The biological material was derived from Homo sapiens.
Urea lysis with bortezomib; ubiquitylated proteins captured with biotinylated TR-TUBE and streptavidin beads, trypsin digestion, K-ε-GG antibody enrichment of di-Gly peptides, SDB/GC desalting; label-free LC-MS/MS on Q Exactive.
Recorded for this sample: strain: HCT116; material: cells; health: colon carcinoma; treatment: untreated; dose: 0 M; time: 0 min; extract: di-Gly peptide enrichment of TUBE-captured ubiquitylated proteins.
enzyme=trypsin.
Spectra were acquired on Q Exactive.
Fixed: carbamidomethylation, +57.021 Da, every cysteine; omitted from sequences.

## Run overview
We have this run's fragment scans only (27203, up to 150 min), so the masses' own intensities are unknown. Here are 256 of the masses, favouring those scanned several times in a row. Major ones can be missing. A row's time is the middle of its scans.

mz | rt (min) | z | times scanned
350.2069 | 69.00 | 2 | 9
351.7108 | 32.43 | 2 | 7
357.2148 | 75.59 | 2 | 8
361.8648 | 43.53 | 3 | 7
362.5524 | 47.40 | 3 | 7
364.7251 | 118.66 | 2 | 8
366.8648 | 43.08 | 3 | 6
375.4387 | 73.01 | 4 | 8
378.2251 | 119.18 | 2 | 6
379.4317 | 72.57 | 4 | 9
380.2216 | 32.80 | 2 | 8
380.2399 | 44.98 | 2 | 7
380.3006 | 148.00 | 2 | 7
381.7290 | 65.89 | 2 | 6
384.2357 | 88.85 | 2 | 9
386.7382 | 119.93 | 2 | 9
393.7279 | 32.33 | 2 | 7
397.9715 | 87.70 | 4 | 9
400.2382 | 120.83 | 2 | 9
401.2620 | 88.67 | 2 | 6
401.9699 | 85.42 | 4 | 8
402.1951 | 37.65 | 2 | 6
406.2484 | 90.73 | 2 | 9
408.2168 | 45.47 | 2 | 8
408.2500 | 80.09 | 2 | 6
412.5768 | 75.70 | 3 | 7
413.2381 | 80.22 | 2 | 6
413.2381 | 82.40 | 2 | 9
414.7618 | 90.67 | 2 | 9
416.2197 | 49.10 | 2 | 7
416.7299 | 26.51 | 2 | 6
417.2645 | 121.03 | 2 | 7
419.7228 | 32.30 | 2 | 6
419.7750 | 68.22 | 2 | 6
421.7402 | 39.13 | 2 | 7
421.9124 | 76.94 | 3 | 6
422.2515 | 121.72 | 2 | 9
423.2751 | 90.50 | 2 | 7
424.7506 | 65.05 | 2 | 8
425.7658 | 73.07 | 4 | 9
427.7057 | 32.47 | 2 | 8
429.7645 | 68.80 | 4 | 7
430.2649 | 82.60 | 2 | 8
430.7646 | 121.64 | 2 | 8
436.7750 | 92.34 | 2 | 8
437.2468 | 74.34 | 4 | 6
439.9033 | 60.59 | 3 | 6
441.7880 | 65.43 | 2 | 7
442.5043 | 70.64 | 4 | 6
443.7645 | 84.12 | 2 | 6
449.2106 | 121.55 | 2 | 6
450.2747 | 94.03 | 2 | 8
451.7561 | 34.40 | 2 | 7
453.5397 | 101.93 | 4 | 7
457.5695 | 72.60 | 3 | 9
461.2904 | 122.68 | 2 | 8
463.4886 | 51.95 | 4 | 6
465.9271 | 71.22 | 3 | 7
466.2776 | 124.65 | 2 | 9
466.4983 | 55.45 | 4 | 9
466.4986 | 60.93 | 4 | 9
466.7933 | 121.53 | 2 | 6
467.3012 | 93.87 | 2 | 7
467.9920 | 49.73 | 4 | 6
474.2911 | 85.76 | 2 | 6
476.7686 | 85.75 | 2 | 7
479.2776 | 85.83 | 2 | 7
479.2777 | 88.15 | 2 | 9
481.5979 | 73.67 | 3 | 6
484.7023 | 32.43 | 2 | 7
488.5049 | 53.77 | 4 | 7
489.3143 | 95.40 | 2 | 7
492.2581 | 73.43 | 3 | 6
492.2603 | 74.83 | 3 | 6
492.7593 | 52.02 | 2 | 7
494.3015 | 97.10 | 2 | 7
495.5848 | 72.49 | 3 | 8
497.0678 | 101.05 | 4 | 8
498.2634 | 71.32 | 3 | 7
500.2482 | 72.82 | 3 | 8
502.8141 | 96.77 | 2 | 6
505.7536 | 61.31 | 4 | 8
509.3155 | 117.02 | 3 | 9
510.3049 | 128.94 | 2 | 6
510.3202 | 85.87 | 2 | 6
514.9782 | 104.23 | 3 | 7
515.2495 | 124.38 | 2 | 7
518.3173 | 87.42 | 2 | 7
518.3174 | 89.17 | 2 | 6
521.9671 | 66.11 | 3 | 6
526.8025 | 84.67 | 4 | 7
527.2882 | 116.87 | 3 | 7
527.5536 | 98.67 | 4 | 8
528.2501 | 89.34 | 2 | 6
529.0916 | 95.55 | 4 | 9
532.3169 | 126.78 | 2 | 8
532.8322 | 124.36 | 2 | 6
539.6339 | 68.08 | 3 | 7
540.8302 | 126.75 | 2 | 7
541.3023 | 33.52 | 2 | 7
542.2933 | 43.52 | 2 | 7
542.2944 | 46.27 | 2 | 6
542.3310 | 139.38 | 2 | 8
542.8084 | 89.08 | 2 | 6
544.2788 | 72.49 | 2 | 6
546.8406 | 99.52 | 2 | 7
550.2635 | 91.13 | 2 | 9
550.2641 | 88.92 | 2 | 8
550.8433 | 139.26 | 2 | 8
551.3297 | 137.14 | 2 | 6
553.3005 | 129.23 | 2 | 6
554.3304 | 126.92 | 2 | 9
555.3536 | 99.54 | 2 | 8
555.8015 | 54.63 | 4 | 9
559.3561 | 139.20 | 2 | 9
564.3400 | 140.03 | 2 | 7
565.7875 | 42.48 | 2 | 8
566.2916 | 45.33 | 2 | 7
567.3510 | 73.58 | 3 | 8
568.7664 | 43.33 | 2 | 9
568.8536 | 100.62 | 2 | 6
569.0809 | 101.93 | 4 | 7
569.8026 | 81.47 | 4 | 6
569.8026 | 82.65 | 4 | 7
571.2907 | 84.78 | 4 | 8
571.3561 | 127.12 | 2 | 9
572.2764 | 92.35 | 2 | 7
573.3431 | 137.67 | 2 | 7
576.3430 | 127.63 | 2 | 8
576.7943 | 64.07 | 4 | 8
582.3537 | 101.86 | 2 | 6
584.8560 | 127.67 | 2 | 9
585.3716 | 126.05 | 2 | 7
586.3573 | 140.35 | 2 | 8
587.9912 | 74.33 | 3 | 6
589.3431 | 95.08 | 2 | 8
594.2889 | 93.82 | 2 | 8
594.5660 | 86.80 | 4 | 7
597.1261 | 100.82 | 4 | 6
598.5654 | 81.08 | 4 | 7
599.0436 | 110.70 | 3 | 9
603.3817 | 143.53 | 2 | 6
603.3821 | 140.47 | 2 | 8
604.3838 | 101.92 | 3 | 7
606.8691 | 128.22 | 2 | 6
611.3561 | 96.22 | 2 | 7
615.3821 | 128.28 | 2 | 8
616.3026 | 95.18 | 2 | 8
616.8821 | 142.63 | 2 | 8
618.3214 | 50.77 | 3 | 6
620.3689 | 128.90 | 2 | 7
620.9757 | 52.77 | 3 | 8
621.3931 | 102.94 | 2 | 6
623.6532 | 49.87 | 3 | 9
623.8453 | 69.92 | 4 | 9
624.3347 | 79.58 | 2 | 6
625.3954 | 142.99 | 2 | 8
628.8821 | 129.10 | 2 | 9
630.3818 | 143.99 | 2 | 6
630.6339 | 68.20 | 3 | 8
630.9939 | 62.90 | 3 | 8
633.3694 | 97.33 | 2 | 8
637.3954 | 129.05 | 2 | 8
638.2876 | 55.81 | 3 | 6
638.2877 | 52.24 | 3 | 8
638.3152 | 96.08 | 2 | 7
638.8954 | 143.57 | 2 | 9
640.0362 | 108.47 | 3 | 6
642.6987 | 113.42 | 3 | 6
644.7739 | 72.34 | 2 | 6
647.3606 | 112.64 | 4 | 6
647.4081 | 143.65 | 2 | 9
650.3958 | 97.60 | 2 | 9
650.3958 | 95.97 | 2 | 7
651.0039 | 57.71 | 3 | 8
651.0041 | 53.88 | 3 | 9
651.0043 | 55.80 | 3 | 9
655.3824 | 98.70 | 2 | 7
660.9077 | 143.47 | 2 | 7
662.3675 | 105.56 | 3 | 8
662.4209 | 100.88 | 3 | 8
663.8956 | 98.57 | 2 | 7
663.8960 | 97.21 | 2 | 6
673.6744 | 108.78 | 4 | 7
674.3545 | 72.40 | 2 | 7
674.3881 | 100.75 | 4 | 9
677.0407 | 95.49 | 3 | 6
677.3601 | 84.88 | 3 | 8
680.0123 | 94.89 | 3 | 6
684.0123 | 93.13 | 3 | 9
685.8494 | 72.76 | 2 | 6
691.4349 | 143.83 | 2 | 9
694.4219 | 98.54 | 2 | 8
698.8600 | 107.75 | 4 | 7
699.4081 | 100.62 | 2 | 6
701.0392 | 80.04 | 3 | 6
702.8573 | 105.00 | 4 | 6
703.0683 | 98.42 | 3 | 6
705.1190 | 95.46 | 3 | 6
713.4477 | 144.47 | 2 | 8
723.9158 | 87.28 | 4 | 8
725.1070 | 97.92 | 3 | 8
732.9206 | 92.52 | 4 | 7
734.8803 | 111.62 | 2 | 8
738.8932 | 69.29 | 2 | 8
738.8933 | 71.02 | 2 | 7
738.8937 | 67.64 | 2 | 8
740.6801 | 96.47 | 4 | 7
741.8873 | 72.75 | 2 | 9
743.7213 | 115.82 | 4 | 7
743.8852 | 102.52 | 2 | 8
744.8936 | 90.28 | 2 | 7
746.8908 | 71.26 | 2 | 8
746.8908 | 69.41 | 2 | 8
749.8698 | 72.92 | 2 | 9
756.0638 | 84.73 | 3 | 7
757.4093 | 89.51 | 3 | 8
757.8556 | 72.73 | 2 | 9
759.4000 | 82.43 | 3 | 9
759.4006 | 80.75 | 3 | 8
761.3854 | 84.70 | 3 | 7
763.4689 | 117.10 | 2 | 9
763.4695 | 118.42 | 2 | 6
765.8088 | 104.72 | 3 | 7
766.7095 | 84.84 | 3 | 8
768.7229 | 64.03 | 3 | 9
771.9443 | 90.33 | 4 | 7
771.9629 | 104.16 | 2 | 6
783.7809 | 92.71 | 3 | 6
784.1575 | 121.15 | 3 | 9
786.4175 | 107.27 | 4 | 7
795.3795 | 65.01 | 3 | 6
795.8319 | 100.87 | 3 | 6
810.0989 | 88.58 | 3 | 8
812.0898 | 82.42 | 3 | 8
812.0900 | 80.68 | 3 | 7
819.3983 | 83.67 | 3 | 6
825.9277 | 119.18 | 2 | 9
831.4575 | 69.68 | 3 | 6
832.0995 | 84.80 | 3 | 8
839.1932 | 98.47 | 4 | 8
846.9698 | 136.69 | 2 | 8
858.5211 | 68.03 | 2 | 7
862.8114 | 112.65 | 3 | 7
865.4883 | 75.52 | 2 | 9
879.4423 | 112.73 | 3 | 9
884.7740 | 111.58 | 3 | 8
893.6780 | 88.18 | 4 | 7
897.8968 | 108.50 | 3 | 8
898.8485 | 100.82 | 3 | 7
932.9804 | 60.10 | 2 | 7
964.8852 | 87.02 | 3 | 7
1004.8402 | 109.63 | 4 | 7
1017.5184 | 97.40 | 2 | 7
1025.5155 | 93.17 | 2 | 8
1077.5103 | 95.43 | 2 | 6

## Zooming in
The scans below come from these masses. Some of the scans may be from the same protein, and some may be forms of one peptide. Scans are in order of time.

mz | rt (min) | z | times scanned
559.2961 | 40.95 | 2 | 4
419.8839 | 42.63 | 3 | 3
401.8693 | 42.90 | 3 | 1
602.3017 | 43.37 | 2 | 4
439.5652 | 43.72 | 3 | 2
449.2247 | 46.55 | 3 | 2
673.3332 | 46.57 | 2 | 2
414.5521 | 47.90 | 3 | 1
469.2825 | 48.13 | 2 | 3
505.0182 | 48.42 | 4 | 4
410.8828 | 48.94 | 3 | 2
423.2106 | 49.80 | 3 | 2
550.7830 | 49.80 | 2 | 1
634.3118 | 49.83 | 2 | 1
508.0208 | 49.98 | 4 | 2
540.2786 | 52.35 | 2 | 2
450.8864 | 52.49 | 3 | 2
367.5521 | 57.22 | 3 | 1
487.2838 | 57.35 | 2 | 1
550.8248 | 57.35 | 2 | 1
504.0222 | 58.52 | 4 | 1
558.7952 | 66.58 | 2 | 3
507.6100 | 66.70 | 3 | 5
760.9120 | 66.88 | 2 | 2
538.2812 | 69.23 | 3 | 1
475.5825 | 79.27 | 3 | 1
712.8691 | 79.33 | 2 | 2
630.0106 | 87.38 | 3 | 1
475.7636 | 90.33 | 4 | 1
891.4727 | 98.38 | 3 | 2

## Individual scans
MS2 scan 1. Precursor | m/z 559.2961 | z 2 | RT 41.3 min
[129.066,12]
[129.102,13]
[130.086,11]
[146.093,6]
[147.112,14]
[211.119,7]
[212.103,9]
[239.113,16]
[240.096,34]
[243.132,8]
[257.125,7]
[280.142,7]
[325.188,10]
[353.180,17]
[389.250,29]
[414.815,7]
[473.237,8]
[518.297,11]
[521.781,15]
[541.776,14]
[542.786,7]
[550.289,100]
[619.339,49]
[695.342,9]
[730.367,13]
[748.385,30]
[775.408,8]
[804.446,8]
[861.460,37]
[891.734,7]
Proposed sequence: QQLETEK[GG]K
Reliability: near certain, 99%
From: Ezrin (EZR, P15311)
Labelled peaks: {"147.112": "y1", "389.250": "y2", "518.297": "y3", "619.339": "y4", "748.385": "y5", "861.460": "y6", "257.125": "b2", "129.102": "y1-H2O", "130.086": "y1-NH3", "730.367": "y5-H2O", "239.113": "b2-H2O", "240.096": "b2-NH3", "353.180": "b3-NH3", "550.289": "p-H2O++", "243.132": "int(LE)", "473.237": "int(TEK[GG])"}

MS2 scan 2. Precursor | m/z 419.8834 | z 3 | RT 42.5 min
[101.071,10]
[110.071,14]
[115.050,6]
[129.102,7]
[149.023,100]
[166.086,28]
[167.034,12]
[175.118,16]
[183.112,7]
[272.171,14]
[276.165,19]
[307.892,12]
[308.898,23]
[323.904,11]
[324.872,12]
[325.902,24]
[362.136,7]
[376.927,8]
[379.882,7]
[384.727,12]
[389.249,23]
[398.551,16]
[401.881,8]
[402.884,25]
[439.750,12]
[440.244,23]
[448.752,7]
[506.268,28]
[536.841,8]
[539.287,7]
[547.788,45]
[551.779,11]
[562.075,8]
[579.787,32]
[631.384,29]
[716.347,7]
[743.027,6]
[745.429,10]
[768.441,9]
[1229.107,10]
Proposed sequence: VM[Oxidation]DQHK[GG]LTR
Reliability: near certain, 99%
From: Ezrin (EZR, P15311)
Labelled peaks: {"175.118": "y1", "276.165": "y2", "389.249": "y3", "631.384": "y4", "768.441": "y5", "384.727": "y5++", "448.752": "y6++", "506.268": "y7++", "579.787": "y8++", "362.136": "b3", "439.750": "y6-H2O++", "440.244": "y6-NH3++", "547.788": "y8-CH4SO++", "183.112": "b2-CH4SO", "398.551": "p-CH4SO+++", "101.071": "immonium Q", "110.071": "immonium H"}

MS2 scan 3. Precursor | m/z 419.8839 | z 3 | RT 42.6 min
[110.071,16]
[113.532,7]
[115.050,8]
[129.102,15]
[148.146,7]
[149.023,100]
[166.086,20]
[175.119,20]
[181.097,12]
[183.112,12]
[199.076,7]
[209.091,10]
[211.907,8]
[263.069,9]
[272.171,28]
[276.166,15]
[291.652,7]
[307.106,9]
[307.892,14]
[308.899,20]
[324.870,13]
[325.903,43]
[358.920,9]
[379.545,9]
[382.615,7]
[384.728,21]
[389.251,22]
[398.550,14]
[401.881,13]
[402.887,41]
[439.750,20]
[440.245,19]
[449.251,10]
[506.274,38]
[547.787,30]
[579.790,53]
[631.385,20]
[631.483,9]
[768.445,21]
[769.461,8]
The same precursor as scan 2 and at about the same time. The peaks in common include scan 2's y1, y2, y3, y4, y5, y5++, y7++ and y8++.
Proposed sequence: VM[Oxidation]DQHK[GG]LTR
Reliability: near certain, 99%
From: Ezrin (EZR, P15311)
Labelled peaks: {"175.119": "y1", "276.166": "y2", "389.251": "y3", "631.385": "y4", "768.445": "y5", "384.728": "y5++", "506.274": "y7++", "579.790": "y8++", "439.750": "y6-H2O++", "440.245": "y6-NH3++", "547.787": "y8-CH4SO++", "183.112": "b2-CH4SO", "398.550": "p-CH4SO+++", "110.071": "immonium H"}

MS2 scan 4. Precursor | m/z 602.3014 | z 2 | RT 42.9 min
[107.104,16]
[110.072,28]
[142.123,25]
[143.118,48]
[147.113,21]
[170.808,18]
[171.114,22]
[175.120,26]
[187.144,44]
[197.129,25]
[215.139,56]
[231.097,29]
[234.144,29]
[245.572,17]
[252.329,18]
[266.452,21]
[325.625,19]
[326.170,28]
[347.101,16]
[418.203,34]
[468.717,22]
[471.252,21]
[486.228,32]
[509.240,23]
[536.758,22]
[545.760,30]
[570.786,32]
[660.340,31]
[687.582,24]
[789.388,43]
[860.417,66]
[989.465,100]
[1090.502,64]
Proposed sequence: ITEAEK[GG]NER
Reliability: near certain, 99%
From: Ezrin (EZR, P15311)
Labelled peaks: {"175.120": "y1", "418.203": "y3", "660.340": "y4", "789.388": "y5", "860.417": "y6", "989.465": "y7", "1090.502": "y8", "545.760": "y8++", "215.139": "b2", "486.228": "y7-H2O++", "536.758": "y8-H2O++", "197.129": "b2-H2O", "326.170": "b3-H2O", "187.144": "a2", "231.097": "int(TE)"}

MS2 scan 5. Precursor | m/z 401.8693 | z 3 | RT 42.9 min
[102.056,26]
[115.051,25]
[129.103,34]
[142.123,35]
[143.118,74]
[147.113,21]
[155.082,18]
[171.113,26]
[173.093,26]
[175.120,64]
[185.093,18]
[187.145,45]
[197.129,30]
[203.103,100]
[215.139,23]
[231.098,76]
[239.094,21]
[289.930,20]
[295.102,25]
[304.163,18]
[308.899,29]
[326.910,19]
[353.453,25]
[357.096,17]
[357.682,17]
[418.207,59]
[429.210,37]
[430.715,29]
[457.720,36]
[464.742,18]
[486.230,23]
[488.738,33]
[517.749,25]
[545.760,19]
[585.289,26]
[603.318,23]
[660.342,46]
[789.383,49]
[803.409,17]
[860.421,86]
The same neutral mass as scan 4, in a different charge state and at about the same time. Recurring here: scan 4's b2, y1, y3, y4, y5, y6 and y8++.
Proposed sequence: ITEAEK[GG]NER
Reliability: near certain, 99%
From: Ezrin (EZR, P15311)
Labelled peaks: {"175.120": "y1", "304.163": "y2", "418.207": "y3", "660.342": "y4", "789.383": "y5", "860.421": "y6", "430.715": "y6++", "545.760": "y8++", "215.139": "b2", "486.230": "y7-H2O++", "197.129": "b2-H2O", "187.145": "a2", "102.056": "immonium E"}

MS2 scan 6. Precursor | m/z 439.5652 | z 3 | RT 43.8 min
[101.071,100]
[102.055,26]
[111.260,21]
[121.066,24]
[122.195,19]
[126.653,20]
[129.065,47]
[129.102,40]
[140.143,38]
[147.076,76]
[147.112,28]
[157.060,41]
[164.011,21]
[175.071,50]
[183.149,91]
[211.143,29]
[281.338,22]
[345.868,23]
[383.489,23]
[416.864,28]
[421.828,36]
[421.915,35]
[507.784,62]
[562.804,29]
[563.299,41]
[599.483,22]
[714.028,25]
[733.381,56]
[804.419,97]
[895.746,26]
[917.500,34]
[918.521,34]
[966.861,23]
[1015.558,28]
Proposed sequence: SSQPLASK[GG]QEK
Reliability: near certain, 98%
From: High mobility group protein HMG-I/HMG-Y (HMGA1, P17096)
Labelled peaks: {"147.112": "y1", "733.381": "y5", "804.419": "y6", "917.500": "y7", "507.784": "y8++", "175.071": "b2", "129.102": "y1-H2O", "562.804": "y9-H2O++", "563.299": "y9-NH3++", "157.060": "b2-H2O", "147.076": "a2", "101.071": "immonium Q", "102.055": "immonium E"}

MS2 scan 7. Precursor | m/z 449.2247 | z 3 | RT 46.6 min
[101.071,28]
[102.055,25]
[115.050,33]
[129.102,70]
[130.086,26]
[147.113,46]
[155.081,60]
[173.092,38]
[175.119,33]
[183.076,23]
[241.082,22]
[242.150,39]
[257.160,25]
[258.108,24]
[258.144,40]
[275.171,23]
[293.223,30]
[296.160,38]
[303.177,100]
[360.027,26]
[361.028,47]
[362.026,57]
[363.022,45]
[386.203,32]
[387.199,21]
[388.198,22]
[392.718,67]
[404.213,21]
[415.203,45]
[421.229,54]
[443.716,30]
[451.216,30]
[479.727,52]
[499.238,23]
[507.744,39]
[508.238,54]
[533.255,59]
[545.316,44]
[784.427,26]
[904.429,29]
Proposed sequence: EALQEK[GG]EEQK
Reliability: near certain, 99%
From: Splicing factor 3B subunit 2 (SF3B2, Q13435)
Labelled peaks: {"147.113": "y1", "275.171": "y2", "404.213": "y3", "533.255": "y4", "388.198": "y5++", "904.429": "y6", "129.102": "y1-H2O", "130.086": "y1-NH3", "257.160": "y2-H2O", "258.144": "y2-NH3", "386.203": "y3-H2O", "443.716": "y6-H2O++", "507.744": "y7-H2O++", "508.238": "y7-NH3++", "183.076": "b2-H2O", "296.160": "b3-H2O", "102.055": "a1", "173.092": "a2", "101.071": "immonium Q"}

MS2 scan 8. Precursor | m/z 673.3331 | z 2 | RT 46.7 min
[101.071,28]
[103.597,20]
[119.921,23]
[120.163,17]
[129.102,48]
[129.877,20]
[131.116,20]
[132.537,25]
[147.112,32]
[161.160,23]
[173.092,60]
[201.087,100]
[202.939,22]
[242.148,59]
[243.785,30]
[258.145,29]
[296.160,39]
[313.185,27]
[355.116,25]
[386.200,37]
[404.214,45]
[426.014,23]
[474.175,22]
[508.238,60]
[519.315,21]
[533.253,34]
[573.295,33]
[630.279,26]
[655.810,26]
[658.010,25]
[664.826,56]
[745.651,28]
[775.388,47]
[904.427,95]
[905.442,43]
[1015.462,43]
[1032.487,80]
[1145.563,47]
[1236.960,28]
The same neutral mass as scan 7, in a different charge state and at about the same time. The peaks in common include scan 7's y1, y3, y4 and y6.
Proposed sequence: EALQEK[GG]EEQK
Reliability: near certain, 99%
From: Splicing factor 3B subunit 2 (SF3B2, Q13435)
Labelled peaks: {"147.112": "y1", "404.214": "y3", "533.253": "y4", "775.388": "y5", "904.427": "y6", "1032.487": "y7", "1145.563": "y8", "573.295": "y8++", "201.087": "b2", "129.102": "y1-H2O", "258.145": "y2-NH3", "386.200": "y3-H2O", "1015.462": "y7-NH3", "508.238": "y7-NH3++", "296.160": "b3-H2O", "173.092": "a2", "664.826": "p-NH3++", "242.148": "int(LQ)", "313.185": "int(ALQ)", "101.071": "immonium Q"}

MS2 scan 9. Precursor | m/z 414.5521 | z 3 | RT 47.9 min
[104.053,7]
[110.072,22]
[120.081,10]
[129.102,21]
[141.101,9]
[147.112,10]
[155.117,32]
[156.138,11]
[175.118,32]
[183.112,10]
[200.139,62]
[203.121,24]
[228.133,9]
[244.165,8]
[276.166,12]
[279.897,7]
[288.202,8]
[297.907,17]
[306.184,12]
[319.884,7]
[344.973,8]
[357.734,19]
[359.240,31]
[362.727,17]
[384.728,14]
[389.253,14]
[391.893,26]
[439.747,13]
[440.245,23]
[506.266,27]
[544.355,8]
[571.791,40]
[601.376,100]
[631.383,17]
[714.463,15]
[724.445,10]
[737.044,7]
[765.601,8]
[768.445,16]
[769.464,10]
Against scan 2, this peptide measures about 15.99 Da lighter. The peaks in common include scan 2's y1, y2, y3, y4, y5, y5++ and y7++. Moved by the same mass, divided by the ion's charge: that scan's y8++ to 571.791.
Proposed sequence: VMDQHK[GG]LTR
Reliability: near certain, 99%
From: Ezrin (EZR, P15311)
Labelled peaks: {"175.118": "y1", "276.166": "y2", "389.253": "y3", "631.383": "y4", "768.445": "y5", "384.728": "y5++", "506.266": "y7++", "571.791": "y8++", "439.747": "y6-H2O++", "440.245": "y6-NH3++", "203.121": "a2", "104.053": "immonium M", "110.072": "immonium H"}

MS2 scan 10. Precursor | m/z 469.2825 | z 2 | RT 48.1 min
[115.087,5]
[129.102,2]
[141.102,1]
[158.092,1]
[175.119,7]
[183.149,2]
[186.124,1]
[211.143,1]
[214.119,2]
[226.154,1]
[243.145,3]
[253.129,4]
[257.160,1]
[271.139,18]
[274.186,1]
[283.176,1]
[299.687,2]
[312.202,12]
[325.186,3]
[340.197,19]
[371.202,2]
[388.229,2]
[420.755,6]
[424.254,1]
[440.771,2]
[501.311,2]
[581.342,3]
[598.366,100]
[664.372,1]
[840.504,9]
Proposed sequence: PK[GG]PINVR
Reliability: near certain, 99%
From: Ezrin (EZR, P15311) (or a close relative)
Labelled peaks: {"175.119": "y1", "274.186": "y2", "388.229": "y3", "501.311": "y4", "598.366": "y5", "299.687": "y5++", "840.504": "y6", "420.755": "y6++", "340.197": "b2", "664.372": "b5", "158.092": "y1-NH3", "257.160": "y2-NH3", "371.202": "y3-NH3", "581.342": "y5-NH3", "312.202": "a2", "183.149": "int(PI-CO)", "186.124": "int(NV-CO)", "211.143": "int(PI)", "214.119": "int(NV)", "325.186": "int(PIN)", "424.254": "int(PINV)"}

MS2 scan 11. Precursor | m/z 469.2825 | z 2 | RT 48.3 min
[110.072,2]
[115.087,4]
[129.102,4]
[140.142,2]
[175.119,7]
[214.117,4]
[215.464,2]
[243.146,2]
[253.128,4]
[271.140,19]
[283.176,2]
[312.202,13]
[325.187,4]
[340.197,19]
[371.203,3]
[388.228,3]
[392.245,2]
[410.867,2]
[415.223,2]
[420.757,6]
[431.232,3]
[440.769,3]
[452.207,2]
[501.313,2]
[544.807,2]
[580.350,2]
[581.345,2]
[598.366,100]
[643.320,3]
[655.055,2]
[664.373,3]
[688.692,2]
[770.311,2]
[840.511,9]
The same precursor as scan 10 and at about the same time. Recurring here: scan 10's b2, b5, y1, y3, y4, y5, y6 and y6++.
Proposed sequence: PK[GG]PINVR
Reliability: near certain, 99%
From: Ezrin (EZR, P15311) (or a close relative)
Labelled peaks: {"175.119": "y1", "388.228": "y3", "501.313": "y4", "598.366": "y5", "840.511": "y6", "420.757": "y6++", "340.197": "b2", "664.373": "b5", "371.203": "y3-NH3", "581.345": "y5-NH3", "312.202": "a2", "214.117": "int(NV)", "325.187": "int(PIN)"}

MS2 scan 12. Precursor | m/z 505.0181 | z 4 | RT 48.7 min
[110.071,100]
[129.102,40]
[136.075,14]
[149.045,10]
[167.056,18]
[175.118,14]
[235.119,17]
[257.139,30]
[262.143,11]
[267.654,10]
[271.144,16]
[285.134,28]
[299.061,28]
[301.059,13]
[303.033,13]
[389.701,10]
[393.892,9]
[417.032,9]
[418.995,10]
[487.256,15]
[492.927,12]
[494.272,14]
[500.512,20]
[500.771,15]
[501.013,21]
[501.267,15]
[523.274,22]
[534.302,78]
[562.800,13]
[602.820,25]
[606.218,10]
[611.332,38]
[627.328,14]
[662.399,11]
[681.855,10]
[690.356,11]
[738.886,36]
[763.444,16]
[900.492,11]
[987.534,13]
Proposed sequence: HFGKAPGTPHSHTKPYVR
Reliability: near certain, 99%
From: Large ribosomal subunit protein eL18 (RPL18, Q07020)
Labelled peaks: {"175.118": "y1", "534.302": "y4", "267.654": "y4++", "662.399": "y5", "763.444": "y6", "900.492": "y7", "987.534": "y8", "494.272": "y8++", "562.800": "y9++", "611.332": "y10++", "690.356": "y12++", "738.886": "y13++", "492.927": "y13+++", "627.328": "y17+++", "285.134": "b2", "271.144": "b5++", "602.820": "y10-NH3++", "681.855": "y12-NH3++", "523.274": "b5-H2O", "262.143": "b5-H2O++", "389.701": "b8-H2O++", "257.139": "a2", "500.512": "p-H2O++++", "235.119": "int(PH)", "110.071": "immonium H", "136.075": "immonium Y"}

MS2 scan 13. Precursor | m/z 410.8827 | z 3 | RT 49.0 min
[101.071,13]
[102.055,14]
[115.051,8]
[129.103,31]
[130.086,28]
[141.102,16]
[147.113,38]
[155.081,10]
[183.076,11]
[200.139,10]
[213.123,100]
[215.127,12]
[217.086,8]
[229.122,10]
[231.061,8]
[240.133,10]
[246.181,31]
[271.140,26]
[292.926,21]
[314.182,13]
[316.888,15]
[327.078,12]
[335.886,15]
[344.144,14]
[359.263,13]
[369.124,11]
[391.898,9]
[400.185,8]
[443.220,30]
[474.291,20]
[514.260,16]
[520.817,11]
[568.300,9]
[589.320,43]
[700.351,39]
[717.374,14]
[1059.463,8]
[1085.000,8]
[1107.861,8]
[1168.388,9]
Proposed sequence: AK[GG]EAQDDLVK
Reliability: near certain, 99%
From: Ezrin (EZR, P15311)
Labelled peaks: {"147.113": "y1", "246.181": "y2", "359.263": "y3", "474.291": "y4", "589.320": "y5", "717.374": "y6", "314.182": "b2", "443.220": "b3", "514.260": "b4", "129.103": "y1-H2O", "130.086": "y1-NH3", "700.351": "y6-NH3", "344.144": "int(DDL)", "101.071": "immonium Q", "102.055": "immonium E"}

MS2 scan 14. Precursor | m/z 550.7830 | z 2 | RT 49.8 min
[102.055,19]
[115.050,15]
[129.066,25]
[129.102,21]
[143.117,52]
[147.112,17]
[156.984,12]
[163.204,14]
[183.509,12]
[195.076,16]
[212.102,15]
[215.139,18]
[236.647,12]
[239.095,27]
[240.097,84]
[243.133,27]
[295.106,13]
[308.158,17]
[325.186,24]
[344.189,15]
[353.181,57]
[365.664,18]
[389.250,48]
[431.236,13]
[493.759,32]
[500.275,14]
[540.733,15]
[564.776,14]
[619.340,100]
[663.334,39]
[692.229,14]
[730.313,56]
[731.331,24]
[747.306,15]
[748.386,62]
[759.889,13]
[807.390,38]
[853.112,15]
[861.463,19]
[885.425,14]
Relative to scan 1, this peptide measures about 17.03 Da lighter. Recurring here: scan 1's y1, y2, y4, y5 and y6. Moved by the same mass: that scan's b2 to 240.097.
Proposed sequence: [Gln->pyro-Glu]-QQLETEK[GG]K
Reliability: very likely, 95%
From: Ezrin (EZR, P15311)
Labelled peaks: {"147.112": "y1", "389.250": "y2", "619.340": "y4", "748.386": "y5", "861.463": "y6", "431.236": "y6++", "240.097": "b2", "353.181": "b3", "129.102": "y1-H2O", "212.102": "a2", "325.186": "a3", "215.139": "int(LE-CO)", "243.133": "int(LE)", "102.055": "immonium E"}

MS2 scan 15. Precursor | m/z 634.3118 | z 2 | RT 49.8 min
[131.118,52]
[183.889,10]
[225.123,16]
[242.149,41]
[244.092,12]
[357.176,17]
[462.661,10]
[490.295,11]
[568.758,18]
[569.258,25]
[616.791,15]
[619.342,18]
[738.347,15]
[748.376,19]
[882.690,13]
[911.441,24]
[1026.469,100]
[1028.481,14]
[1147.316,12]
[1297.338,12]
Proposed sequence: LQDYEEK[GG]TK
Reliability: likely, 80%
Close rivals: LQDYEEKTK[GG] (long shot, 15%)
From: Ezrin (EZR, P15311)
Labelled peaks (top candidate): {"490.295": "y3", "619.342": "y4", "748.376": "y5", "911.441": "y6", "1026.469": "y7", "242.149": "b2", "357.176": "b3", "568.758": "y8-H2O++", "569.258": "y8-NH3++", "225.123": "b2-NH3", "244.092": "int(QD)"}

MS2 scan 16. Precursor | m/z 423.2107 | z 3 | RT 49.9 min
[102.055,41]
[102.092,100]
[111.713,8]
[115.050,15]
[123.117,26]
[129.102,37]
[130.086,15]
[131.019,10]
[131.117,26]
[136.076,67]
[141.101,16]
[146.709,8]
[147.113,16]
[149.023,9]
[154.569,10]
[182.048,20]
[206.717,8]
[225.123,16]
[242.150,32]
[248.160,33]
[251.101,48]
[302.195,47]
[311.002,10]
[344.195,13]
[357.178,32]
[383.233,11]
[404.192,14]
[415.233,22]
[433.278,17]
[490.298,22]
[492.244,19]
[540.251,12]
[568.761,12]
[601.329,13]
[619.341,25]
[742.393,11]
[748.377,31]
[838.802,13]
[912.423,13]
Proposed sequence: LQDYEEK[GG]TK
Reliability: near certain, 99%
From: Ezrin (EZR, P15311)
Labelled peaks: {"147.113": "y1", "248.160": "y2", "490.298": "y3", "619.341": "y4", "748.377": "y5", "242.150": "b2", "357.178": "b3", "129.102": "y1-H2O", "130.086": "y1-NH3", "601.329": "y4-H2O", "568.761": "y8-H2O++", "225.123": "b2-NH3", "102.055": "immonium E", "136.076": "immonium Y"}

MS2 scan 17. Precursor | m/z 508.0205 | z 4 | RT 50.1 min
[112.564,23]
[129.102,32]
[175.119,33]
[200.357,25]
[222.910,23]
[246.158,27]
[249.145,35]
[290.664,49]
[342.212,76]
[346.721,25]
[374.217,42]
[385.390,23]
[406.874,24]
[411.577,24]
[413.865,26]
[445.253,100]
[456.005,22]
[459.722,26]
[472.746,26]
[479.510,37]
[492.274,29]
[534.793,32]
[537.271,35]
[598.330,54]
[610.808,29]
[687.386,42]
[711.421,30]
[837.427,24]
Proposed sequence: RKPDTIEVQQM[Oxidation]K[GG]AQAR
Reliability: near certain, 99%
From: Ezrin (EZR, P15311) (or a close relative)
Labelled peaks: {"175.119": "y1", "246.158": "y2", "374.217": "y3", "445.253": "y4", "687.386": "y5", "249.145": "b4++", "598.330": "b5", "711.421": "b6", "537.271": "y8-NH3++", "290.664": "b5-H2O++"}

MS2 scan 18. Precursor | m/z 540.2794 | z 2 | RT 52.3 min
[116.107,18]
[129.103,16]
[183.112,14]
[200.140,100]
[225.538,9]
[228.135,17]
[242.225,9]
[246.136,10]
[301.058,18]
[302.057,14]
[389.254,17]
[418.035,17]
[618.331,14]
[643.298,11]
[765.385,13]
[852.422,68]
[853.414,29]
Proposed sequence: NISFNDK[GG]K
Reliability: very likely, 95%
From: Ezrin (EZR, P15311) (or a close relative)
Labelled peaks: {"389.254": "y2", "618.331": "y4", "765.385": "y5", "852.422": "y6", "228.135": "b2", "129.103": "y1-H2O", "200.140": "a2"}

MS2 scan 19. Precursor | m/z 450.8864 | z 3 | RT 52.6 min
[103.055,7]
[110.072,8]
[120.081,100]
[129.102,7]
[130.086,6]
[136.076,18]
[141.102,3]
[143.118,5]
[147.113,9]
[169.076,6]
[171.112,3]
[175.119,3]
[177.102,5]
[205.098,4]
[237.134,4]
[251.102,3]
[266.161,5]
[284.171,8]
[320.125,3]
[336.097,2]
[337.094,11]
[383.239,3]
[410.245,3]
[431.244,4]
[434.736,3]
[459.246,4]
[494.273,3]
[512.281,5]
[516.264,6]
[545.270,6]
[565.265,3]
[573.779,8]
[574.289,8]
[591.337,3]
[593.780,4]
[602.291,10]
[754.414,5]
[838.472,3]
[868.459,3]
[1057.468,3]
Proposed sequence: FGDYNK[GG]EVHK
Reliability: near certain, 99%
From: Ezrin (EZR, P15311)
Labelled peaks: {"147.113": "y1", "284.171": "y2", "383.239": "y3", "512.281": "y4", "754.414": "y5", "868.459": "y6", "434.736": "y6++", "516.264": "y7++", "573.779": "y8++", "602.291": "y9++", "205.098": "b2", "320.125": "b3", "129.102": "y1-H2O", "130.086": "y1-NH3", "266.161": "y2-H2O", "494.273": "y4-H2O", "565.265": "y8-NH3++", "593.780": "y9-NH3++", "177.102": "a2", "237.134": "int(VH)", "110.072": "immonium H", "120.081": "immonium F", "136.076": "immonium Y"}

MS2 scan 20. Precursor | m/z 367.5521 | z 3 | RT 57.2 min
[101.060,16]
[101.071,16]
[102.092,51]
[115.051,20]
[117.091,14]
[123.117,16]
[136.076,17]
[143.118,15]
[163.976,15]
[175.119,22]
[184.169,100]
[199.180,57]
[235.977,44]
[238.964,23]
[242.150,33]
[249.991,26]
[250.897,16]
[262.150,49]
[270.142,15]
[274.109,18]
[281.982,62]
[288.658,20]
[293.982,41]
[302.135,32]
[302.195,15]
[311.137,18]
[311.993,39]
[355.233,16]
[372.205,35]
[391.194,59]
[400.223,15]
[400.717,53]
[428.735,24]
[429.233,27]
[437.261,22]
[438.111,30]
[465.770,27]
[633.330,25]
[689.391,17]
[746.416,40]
Proposed sequence: ILQLK[GG]ESR
Reliability: near certain, 99%
From: Splicing factor 3B subunit 2 (SF3B2, Q13435)
Labelled peaks: {"175.119": "y1", "262.150": "y2", "391.194": "y3", "633.330": "y4", "746.416": "y5", "355.233": "b3", "428.735": "y6-H2O++", "199.180": "a2", "101.071": "immonium Q"}

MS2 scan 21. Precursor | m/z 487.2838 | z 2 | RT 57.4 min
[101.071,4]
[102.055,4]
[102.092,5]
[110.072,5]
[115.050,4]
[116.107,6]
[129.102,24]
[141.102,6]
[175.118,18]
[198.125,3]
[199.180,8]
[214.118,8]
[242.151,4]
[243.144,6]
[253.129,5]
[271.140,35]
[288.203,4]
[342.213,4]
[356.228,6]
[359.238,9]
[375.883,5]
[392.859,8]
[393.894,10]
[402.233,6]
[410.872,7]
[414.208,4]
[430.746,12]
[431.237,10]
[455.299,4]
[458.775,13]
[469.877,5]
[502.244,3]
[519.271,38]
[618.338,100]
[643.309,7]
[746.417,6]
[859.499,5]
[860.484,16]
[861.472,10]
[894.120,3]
Proposed sequence: LK[GG]VCALR
Reliability: near certain, 99%
From: Large ribosomal subunit protein eL18 (RPL18, Q07020)
Labelled peaks: {"175.118": "y1", "288.203": "y2", "359.238": "y3", "519.271": "y4", "618.338": "y5", "860.484": "y6", "430.746": "y6++", "356.228": "b2", "455.299": "b3", "342.213": "y3-NH3", "502.244": "y4-NH3"}

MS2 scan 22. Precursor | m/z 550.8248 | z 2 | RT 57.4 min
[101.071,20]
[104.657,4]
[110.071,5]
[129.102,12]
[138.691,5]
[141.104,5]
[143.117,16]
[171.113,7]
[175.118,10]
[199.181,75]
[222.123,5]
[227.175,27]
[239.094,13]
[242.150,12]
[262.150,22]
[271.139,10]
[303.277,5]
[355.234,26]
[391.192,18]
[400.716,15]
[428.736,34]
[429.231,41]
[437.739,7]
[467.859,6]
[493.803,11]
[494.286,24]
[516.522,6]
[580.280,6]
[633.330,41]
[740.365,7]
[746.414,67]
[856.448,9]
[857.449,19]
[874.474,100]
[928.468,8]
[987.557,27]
The same neutral mass as scan 20, at another charge and at about the same time. The peaks in common include that scan's b3, y1, y2, y3, y4 and y5.
Proposed sequence: ILQLK[GG]ESR
Reliability: near certain, 99%
From: Splicing factor 3B subunit 2 (SF3B2, Q13435)
Labelled peaks: {"175.118": "y1", "262.150": "y2", "391.192": "y3", "633.330": "y4", "746.414": "y5", "874.474": "y6", "437.739": "y6++", "987.557": "y7", "494.286": "y7++", "227.175": "b2", "355.234": "b3", "857.449": "y6-NH3", "428.736": "y6-H2O++", "429.231": "y6-NH3++", "199.181": "a2", "242.150": "int(LQ)", "101.071": "immonium Q"}

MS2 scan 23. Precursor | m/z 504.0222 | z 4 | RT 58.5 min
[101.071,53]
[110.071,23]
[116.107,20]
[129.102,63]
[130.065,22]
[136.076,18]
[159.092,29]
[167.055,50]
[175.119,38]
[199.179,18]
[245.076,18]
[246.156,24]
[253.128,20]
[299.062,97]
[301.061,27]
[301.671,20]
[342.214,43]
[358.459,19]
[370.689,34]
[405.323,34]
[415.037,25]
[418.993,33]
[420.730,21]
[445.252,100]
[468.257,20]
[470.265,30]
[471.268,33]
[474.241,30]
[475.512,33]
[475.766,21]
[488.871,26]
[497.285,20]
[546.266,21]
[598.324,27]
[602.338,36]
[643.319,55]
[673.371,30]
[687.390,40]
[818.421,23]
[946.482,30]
Relative to scan 17, the neutral mass is about 15.99 Da lighter. Recurring here: scan 17's b5, y1, y2, y4 and y5.
Proposed sequence: RKPDTIEVQQMK[GG]AQAR
Reliability: near certain, 99%
From: Ezrin (EZR, P15311) (or a close relative)
Labelled peaks: {"175.119": "y1", "246.156": "y2", "445.252": "y4", "687.390": "y5", "818.421": "y6", "946.482": "y7", "497.285": "b4", "598.324": "b5", "420.730": "b7++", "470.265": "b8++", "643.319": "y10-NH3++", "101.071": "immonium Q"}

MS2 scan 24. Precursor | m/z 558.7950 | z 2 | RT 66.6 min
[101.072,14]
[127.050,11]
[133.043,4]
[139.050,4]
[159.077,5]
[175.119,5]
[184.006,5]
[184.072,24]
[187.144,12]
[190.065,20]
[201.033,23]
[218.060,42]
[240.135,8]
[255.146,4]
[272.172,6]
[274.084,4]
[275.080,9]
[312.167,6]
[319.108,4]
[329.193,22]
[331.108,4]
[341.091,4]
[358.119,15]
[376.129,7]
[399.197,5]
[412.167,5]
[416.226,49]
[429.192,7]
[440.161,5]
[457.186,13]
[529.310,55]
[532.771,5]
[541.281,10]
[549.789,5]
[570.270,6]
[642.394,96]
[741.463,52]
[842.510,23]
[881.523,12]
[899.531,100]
Proposed sequence: GCGTVLLSGPR
Reliability: near certain, 99%
From: Large ribosomal subunit protein eL18 (RPL18, Q07020)
Labelled peaks: {"175.119": "y1", "272.172": "y2", "329.193": "y3", "416.226": "y4", "529.310": "y5", "642.394": "y6", "741.463": "y7", "842.510": "y8", "899.531": "y9", "218.060": "b2", "275.080": "b3", "376.129": "b4", "255.146": "y2-NH3", "312.167": "y3-NH3", "399.197": "y4-NH3", "881.523": "y9-H2O", "358.119": "b4-H2O", "457.186": "b5-H2O", "570.270": "b6-H2O", "190.065": "a2", "549.789": "p-H2O++", "159.077": "int(GT)", "319.108": "int(CGT)", "133.043": "immonium C(cam)"}

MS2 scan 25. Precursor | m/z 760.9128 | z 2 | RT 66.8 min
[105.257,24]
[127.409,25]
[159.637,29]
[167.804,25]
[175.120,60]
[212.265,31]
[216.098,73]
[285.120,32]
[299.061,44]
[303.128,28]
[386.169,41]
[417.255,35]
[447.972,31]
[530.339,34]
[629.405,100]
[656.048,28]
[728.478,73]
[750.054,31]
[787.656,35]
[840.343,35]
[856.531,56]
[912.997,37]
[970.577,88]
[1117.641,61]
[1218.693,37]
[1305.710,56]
Proposed sequence: TNSTFNQVVLK[GG]R
Reliability: near certain, 99%
From: Large ribosomal subunit protein eL18 (RPL18, Q07020)
Labelled peaks: {"175.120": "y1", "417.255": "y2", "530.339": "y3", "629.405": "y4", "728.478": "y5", "856.531": "y6", "970.577": "y7", "1117.641": "y8", "1218.693": "y9", "1305.710": "y10", "216.098": "b2", "303.128": "b3", "285.120": "b3-H2O", "386.169": "b4-H2O"}

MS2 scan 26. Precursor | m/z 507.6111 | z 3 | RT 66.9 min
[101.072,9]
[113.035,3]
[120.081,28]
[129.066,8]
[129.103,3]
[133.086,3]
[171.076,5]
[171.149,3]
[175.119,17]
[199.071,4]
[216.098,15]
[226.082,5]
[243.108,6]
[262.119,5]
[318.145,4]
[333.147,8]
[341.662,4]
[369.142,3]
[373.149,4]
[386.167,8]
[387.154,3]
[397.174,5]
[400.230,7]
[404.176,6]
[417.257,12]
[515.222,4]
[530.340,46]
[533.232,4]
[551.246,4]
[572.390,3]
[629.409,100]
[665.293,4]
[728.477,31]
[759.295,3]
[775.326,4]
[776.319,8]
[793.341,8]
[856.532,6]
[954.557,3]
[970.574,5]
Same neutral mass as scan 25, at another charge and at about the same time. Recurring here: that scan's b2, y1, y2, y3, y4, y5, y6 and y7.
Proposed sequence: TNSTFNQVVLK[GG]R
Reliability: near certain, 99%
From: Large ribosomal subunit protein eL18 (RPL18, Q07020)
Labelled peaks: {"175.119": "y1", "417.257": "y2", "530.340": "y3", "629.409": "y4", "728.477": "y5", "856.532": "y6", "970.574": "y7", "216.098": "b2", "404.176": "b4", "551.246": "b5", "665.293": "b6", "793.341": "b7", "400.230": "y2-NH3", "199.071": "b2-NH3", "386.167": "b4-H2O", "387.154": "b4-NH3", "533.232": "b5-H2O", "776.319": "b7-NH3", "243.108": "int(NQ)", "262.119": "int(FN)", "101.072": "immonium Q", "120.081": "immonium F"}

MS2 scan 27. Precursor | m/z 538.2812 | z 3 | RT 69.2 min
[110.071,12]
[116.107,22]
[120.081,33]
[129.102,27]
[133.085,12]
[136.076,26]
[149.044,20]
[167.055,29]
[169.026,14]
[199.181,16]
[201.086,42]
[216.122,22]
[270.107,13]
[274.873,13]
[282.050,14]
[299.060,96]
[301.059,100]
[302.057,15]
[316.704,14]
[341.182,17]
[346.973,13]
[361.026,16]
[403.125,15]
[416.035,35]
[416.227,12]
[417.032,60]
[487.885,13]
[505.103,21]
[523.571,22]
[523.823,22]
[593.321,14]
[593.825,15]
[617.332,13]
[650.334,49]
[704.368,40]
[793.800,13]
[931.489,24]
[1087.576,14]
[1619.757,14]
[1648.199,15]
Proposed sequence: EALPDGVNISK[GG]EAR
Reliability: very likely, 90%
From: DNA polymerase epsilon subunit 3 (POLE3, Q9NRF9)
Labelled peaks: {"617.332": "y4", "704.368": "y5", "931.489": "y7", "1087.576": "y9", "650.334": "y11++", "201.086": "b2"}

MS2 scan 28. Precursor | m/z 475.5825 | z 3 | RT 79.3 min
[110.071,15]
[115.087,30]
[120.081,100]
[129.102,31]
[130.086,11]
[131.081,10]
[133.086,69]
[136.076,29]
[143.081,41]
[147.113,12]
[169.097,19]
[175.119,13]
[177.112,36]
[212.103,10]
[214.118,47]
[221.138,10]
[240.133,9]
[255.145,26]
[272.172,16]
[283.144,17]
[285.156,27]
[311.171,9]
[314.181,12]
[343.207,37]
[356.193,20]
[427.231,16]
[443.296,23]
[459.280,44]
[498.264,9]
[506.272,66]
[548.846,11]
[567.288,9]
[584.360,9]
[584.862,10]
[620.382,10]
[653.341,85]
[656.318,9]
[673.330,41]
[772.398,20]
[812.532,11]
Proposed sequence: K[GG]APDFVFYAPR
Reliability: near certain, 99%
From: Ezrin (EZR, P15311) (or a close relative)
Labelled peaks: {"175.119": "y1", "272.172": "y2", "343.207": "y3", "506.272": "y4", "653.341": "y5", "314.181": "b2", "673.330": "b5", "772.398": "b6", "255.145": "y2-NH3", "169.097": "int(AP)", "120.081": "immonium F", "136.076": "immonium Y"}

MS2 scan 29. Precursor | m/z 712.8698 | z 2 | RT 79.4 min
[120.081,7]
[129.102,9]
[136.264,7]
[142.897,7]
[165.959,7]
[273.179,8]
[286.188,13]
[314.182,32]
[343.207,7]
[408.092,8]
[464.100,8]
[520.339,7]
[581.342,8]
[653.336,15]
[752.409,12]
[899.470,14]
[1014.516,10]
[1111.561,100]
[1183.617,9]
Same neutral mass as scan 28, at another charge and at about the same time. The peaks in common include scan 28's b2, y3 and y5.
Proposed sequence: K[GG]APDFVFYAPR
Reliability: near certain, 99%
From: Ezrin (EZR, P15311) (or a close relative)
Labelled peaks: {"343.207": "y3", "653.336": "y5", "752.409": "y6", "899.470": "y7", "1014.516": "y8", "1111.561": "y9", "314.182": "b2", "286.188": "a2", "120.081": "immonium F"}

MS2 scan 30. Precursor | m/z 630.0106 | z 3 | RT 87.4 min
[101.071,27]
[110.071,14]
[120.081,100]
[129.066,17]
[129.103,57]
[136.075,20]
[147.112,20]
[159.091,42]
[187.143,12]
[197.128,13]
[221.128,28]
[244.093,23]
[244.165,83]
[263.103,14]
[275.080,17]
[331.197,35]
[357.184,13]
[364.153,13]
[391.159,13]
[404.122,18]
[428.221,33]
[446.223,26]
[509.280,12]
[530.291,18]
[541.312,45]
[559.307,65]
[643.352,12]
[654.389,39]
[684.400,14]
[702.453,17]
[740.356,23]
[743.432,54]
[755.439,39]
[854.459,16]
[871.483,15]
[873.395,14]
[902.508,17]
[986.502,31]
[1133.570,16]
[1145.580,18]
Proposed sequence: AGGK[GG]ILTFDQLALDSPK
Reliability: near certain, 99%
From: Large ribosomal subunit protein eL18 (RPL18, Q07020)
Labelled peaks: {"147.112": "y1", "244.165": "y2", "331.197": "y3", "446.223": "y4", "559.307": "y5", "743.432": "y7", "871.483": "y8", "986.502": "y9", "1133.570": "y10", "129.066": "b2", "428.221": "b4", "541.312": "b5", "654.389": "b6", "755.439": "b7", "902.508": "b8", "509.280": "b9++", "1145.580": "b10", "129.103": "y1-H2O", "854.459": "y8-NH3", "101.071": "a2", "244.093": "int(DQ)", "263.103": "int(FD)", "391.159": "int(FDQ)", "120.081": "immonium F"}

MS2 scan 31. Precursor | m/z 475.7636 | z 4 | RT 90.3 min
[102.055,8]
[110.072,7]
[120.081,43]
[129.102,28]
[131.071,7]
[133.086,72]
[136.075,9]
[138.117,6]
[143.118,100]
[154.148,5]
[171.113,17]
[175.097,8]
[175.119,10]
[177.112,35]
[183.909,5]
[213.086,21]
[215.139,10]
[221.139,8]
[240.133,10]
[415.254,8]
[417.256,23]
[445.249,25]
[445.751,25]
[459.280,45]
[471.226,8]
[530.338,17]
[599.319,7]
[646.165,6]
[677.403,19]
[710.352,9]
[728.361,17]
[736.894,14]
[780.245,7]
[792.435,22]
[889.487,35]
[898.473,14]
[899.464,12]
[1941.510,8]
Proposed sequence: GIEKPPFELPDFIK[GG]R
Reliability: near certain, 99%
From: Splicing factor 3B subunit 2 (SF3B2, Q13435)
Labelled peaks: {"175.119": "y1", "417.256": "y2", "530.338": "y3", "677.403": "y4", "792.435": "y5", "889.487": "y6", "445.249": "y6++", "736.894": "y11++", "171.113": "b2", "898.473": "b8", "143.118": "a2", "213.086": "int(PD)", "471.226": "int(PPFE)", "102.055": "immonium E", "120.081": "immonium F", "445.751": "y6++ 13C"}

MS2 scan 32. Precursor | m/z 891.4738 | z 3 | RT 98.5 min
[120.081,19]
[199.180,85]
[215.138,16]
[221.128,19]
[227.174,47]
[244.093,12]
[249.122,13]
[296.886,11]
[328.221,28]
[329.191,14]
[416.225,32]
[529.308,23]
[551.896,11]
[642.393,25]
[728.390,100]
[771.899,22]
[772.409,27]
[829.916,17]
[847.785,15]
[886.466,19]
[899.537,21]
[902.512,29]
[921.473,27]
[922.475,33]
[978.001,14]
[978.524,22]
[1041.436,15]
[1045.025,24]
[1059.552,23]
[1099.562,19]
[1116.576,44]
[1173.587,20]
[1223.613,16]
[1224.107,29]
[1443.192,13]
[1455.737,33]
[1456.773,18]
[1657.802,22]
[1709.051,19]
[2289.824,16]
Compared with scan 24, this peptide measures about 1555.82 Da heavier. Recurring here: that scan's y3, y4, y5, y6 and y9.
Proposed sequence: ILTFDQLALDSPK[GG]GCGTVLLSGPR
Reliability: near certain, 99%
From: Large ribosomal subunit protein eL18 (RPL18, Q07020)
Labelled peaks: {"329.191": "y3", "416.225": "y4", "529.308": "y5", "642.393": "y6", "899.537": "y9", "1059.552": "y10", "1116.576": "y11", "728.390": "y13++", "771.899": "y14++", "1657.802": "y15", "921.473": "y17++", "1099.562": "y20++", "1223.613": "y22++", "227.174": "b2", "328.221": "b3", "902.512": "b8", "199.180": "a2", "215.138": "int(LT)", "221.128": "int(TF-CO)", "244.093": "int(DQ)", "249.122": "int(TF)", "120.081": "immonium F", "1224.107": "y22++ 13C"}

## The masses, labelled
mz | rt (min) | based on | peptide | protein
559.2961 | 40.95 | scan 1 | QQLETEK[GG]K | EZR
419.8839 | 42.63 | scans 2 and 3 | VM[Oxidation]DQHK[GG]LTR | EZR
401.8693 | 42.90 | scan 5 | ITEAEK[GG]NER | EZR
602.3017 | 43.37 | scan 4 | ITEAEK[GG]NER | EZR
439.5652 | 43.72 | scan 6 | SSQPLASK[GG]QEK | HMGA1
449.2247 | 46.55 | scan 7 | EALQEK[GG]EEQK | SF3B2
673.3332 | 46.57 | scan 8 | EALQEK[GG]EEQK | SF3B2
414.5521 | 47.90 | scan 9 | VMDQHK[GG]LTR | EZR
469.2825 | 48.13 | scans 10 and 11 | PK[GG]PINVR | EZR (or a close relative)
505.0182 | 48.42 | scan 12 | HFGKAPGTPHSHTKPYVR | RPL18
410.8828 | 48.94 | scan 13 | AK[GG]EAQDDLVK | EZR
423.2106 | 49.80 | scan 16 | LQDYEEK[GG]TK | EZR
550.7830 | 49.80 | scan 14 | [Gln->pyro-Glu]-QQLETEK[GG]K | EZR
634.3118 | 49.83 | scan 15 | LQDYEEK[GG]TK (site uncertain) | EZR
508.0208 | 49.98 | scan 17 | RKPDTIEVQQM[Oxidation]K[GG]AQAR | EZR (or a close relative)
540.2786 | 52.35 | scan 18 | NISFNDK[GG]K | EZR (or a close relative)
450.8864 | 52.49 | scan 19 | FGDYNK[GG]EVHK | EZR
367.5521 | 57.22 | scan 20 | ILQLK[GG]ESR | SF3B2
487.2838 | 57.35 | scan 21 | LK[GG]VCALR | RPL18
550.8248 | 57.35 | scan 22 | ILQLK[GG]ESR | SF3B2
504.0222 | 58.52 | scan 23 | RKPDTIEVQQMK[GG]AQAR | EZR (or a close relative)
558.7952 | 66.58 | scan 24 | GCGTVLLSGPR | RPL18
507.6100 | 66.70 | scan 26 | TNSTFNQVVLK[GG]R | RPL18
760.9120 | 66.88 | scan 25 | TNSTFNQVVLK[GG]R | RPL18
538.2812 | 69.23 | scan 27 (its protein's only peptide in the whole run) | EALPDGVNISK[GG]EAR | POLE3 (rests on one peptide)
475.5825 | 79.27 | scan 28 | K[GG]APDFVFYAPR | EZR (or a close relative)
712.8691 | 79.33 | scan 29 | K[GG]APDFVFYAPR | EZR (or a close relative)
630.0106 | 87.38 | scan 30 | AGGK[GG]ILTFDQLALDSPK | RPL18
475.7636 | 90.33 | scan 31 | GIEKPPFELPDFIK[GG]R | SF3B2
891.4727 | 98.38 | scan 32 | ILTFDQLALDSPK[GG]GCGTVLLSGPR | RPL18

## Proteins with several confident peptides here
- Scans 1, 2, 3, 4, 5, 9, 10, 11, 13, 14, 15, 16, 17, 18, 19, 23, 28 and 29: 10 peptides of Ezrin (EZR, P15311). These scans cover residues 2-8, 134-143, 157-165, 247-254, 263-273, 295-310, 321-328, 351-359, 449-458 and 518-526 of its 586 residues. 4 of the peptides could also come from a close relative.
- Scans 7, 8, 20, 22 and 31: 3 peptides of Splicing factor 3B subunit 2 (SF3B2, Q13435). These scans cover residues 276-283, 516-530 and 538-547 of its 895 residues.
- Scans 12, 21, 24, 25, 26, 30 and 32: 6 peptides of Large ribosomal subunit protein eL18 (RPL18, Q07020). These scans cover residues 39-50, 98-104, 116-143 and 151-168 of its 188 residues.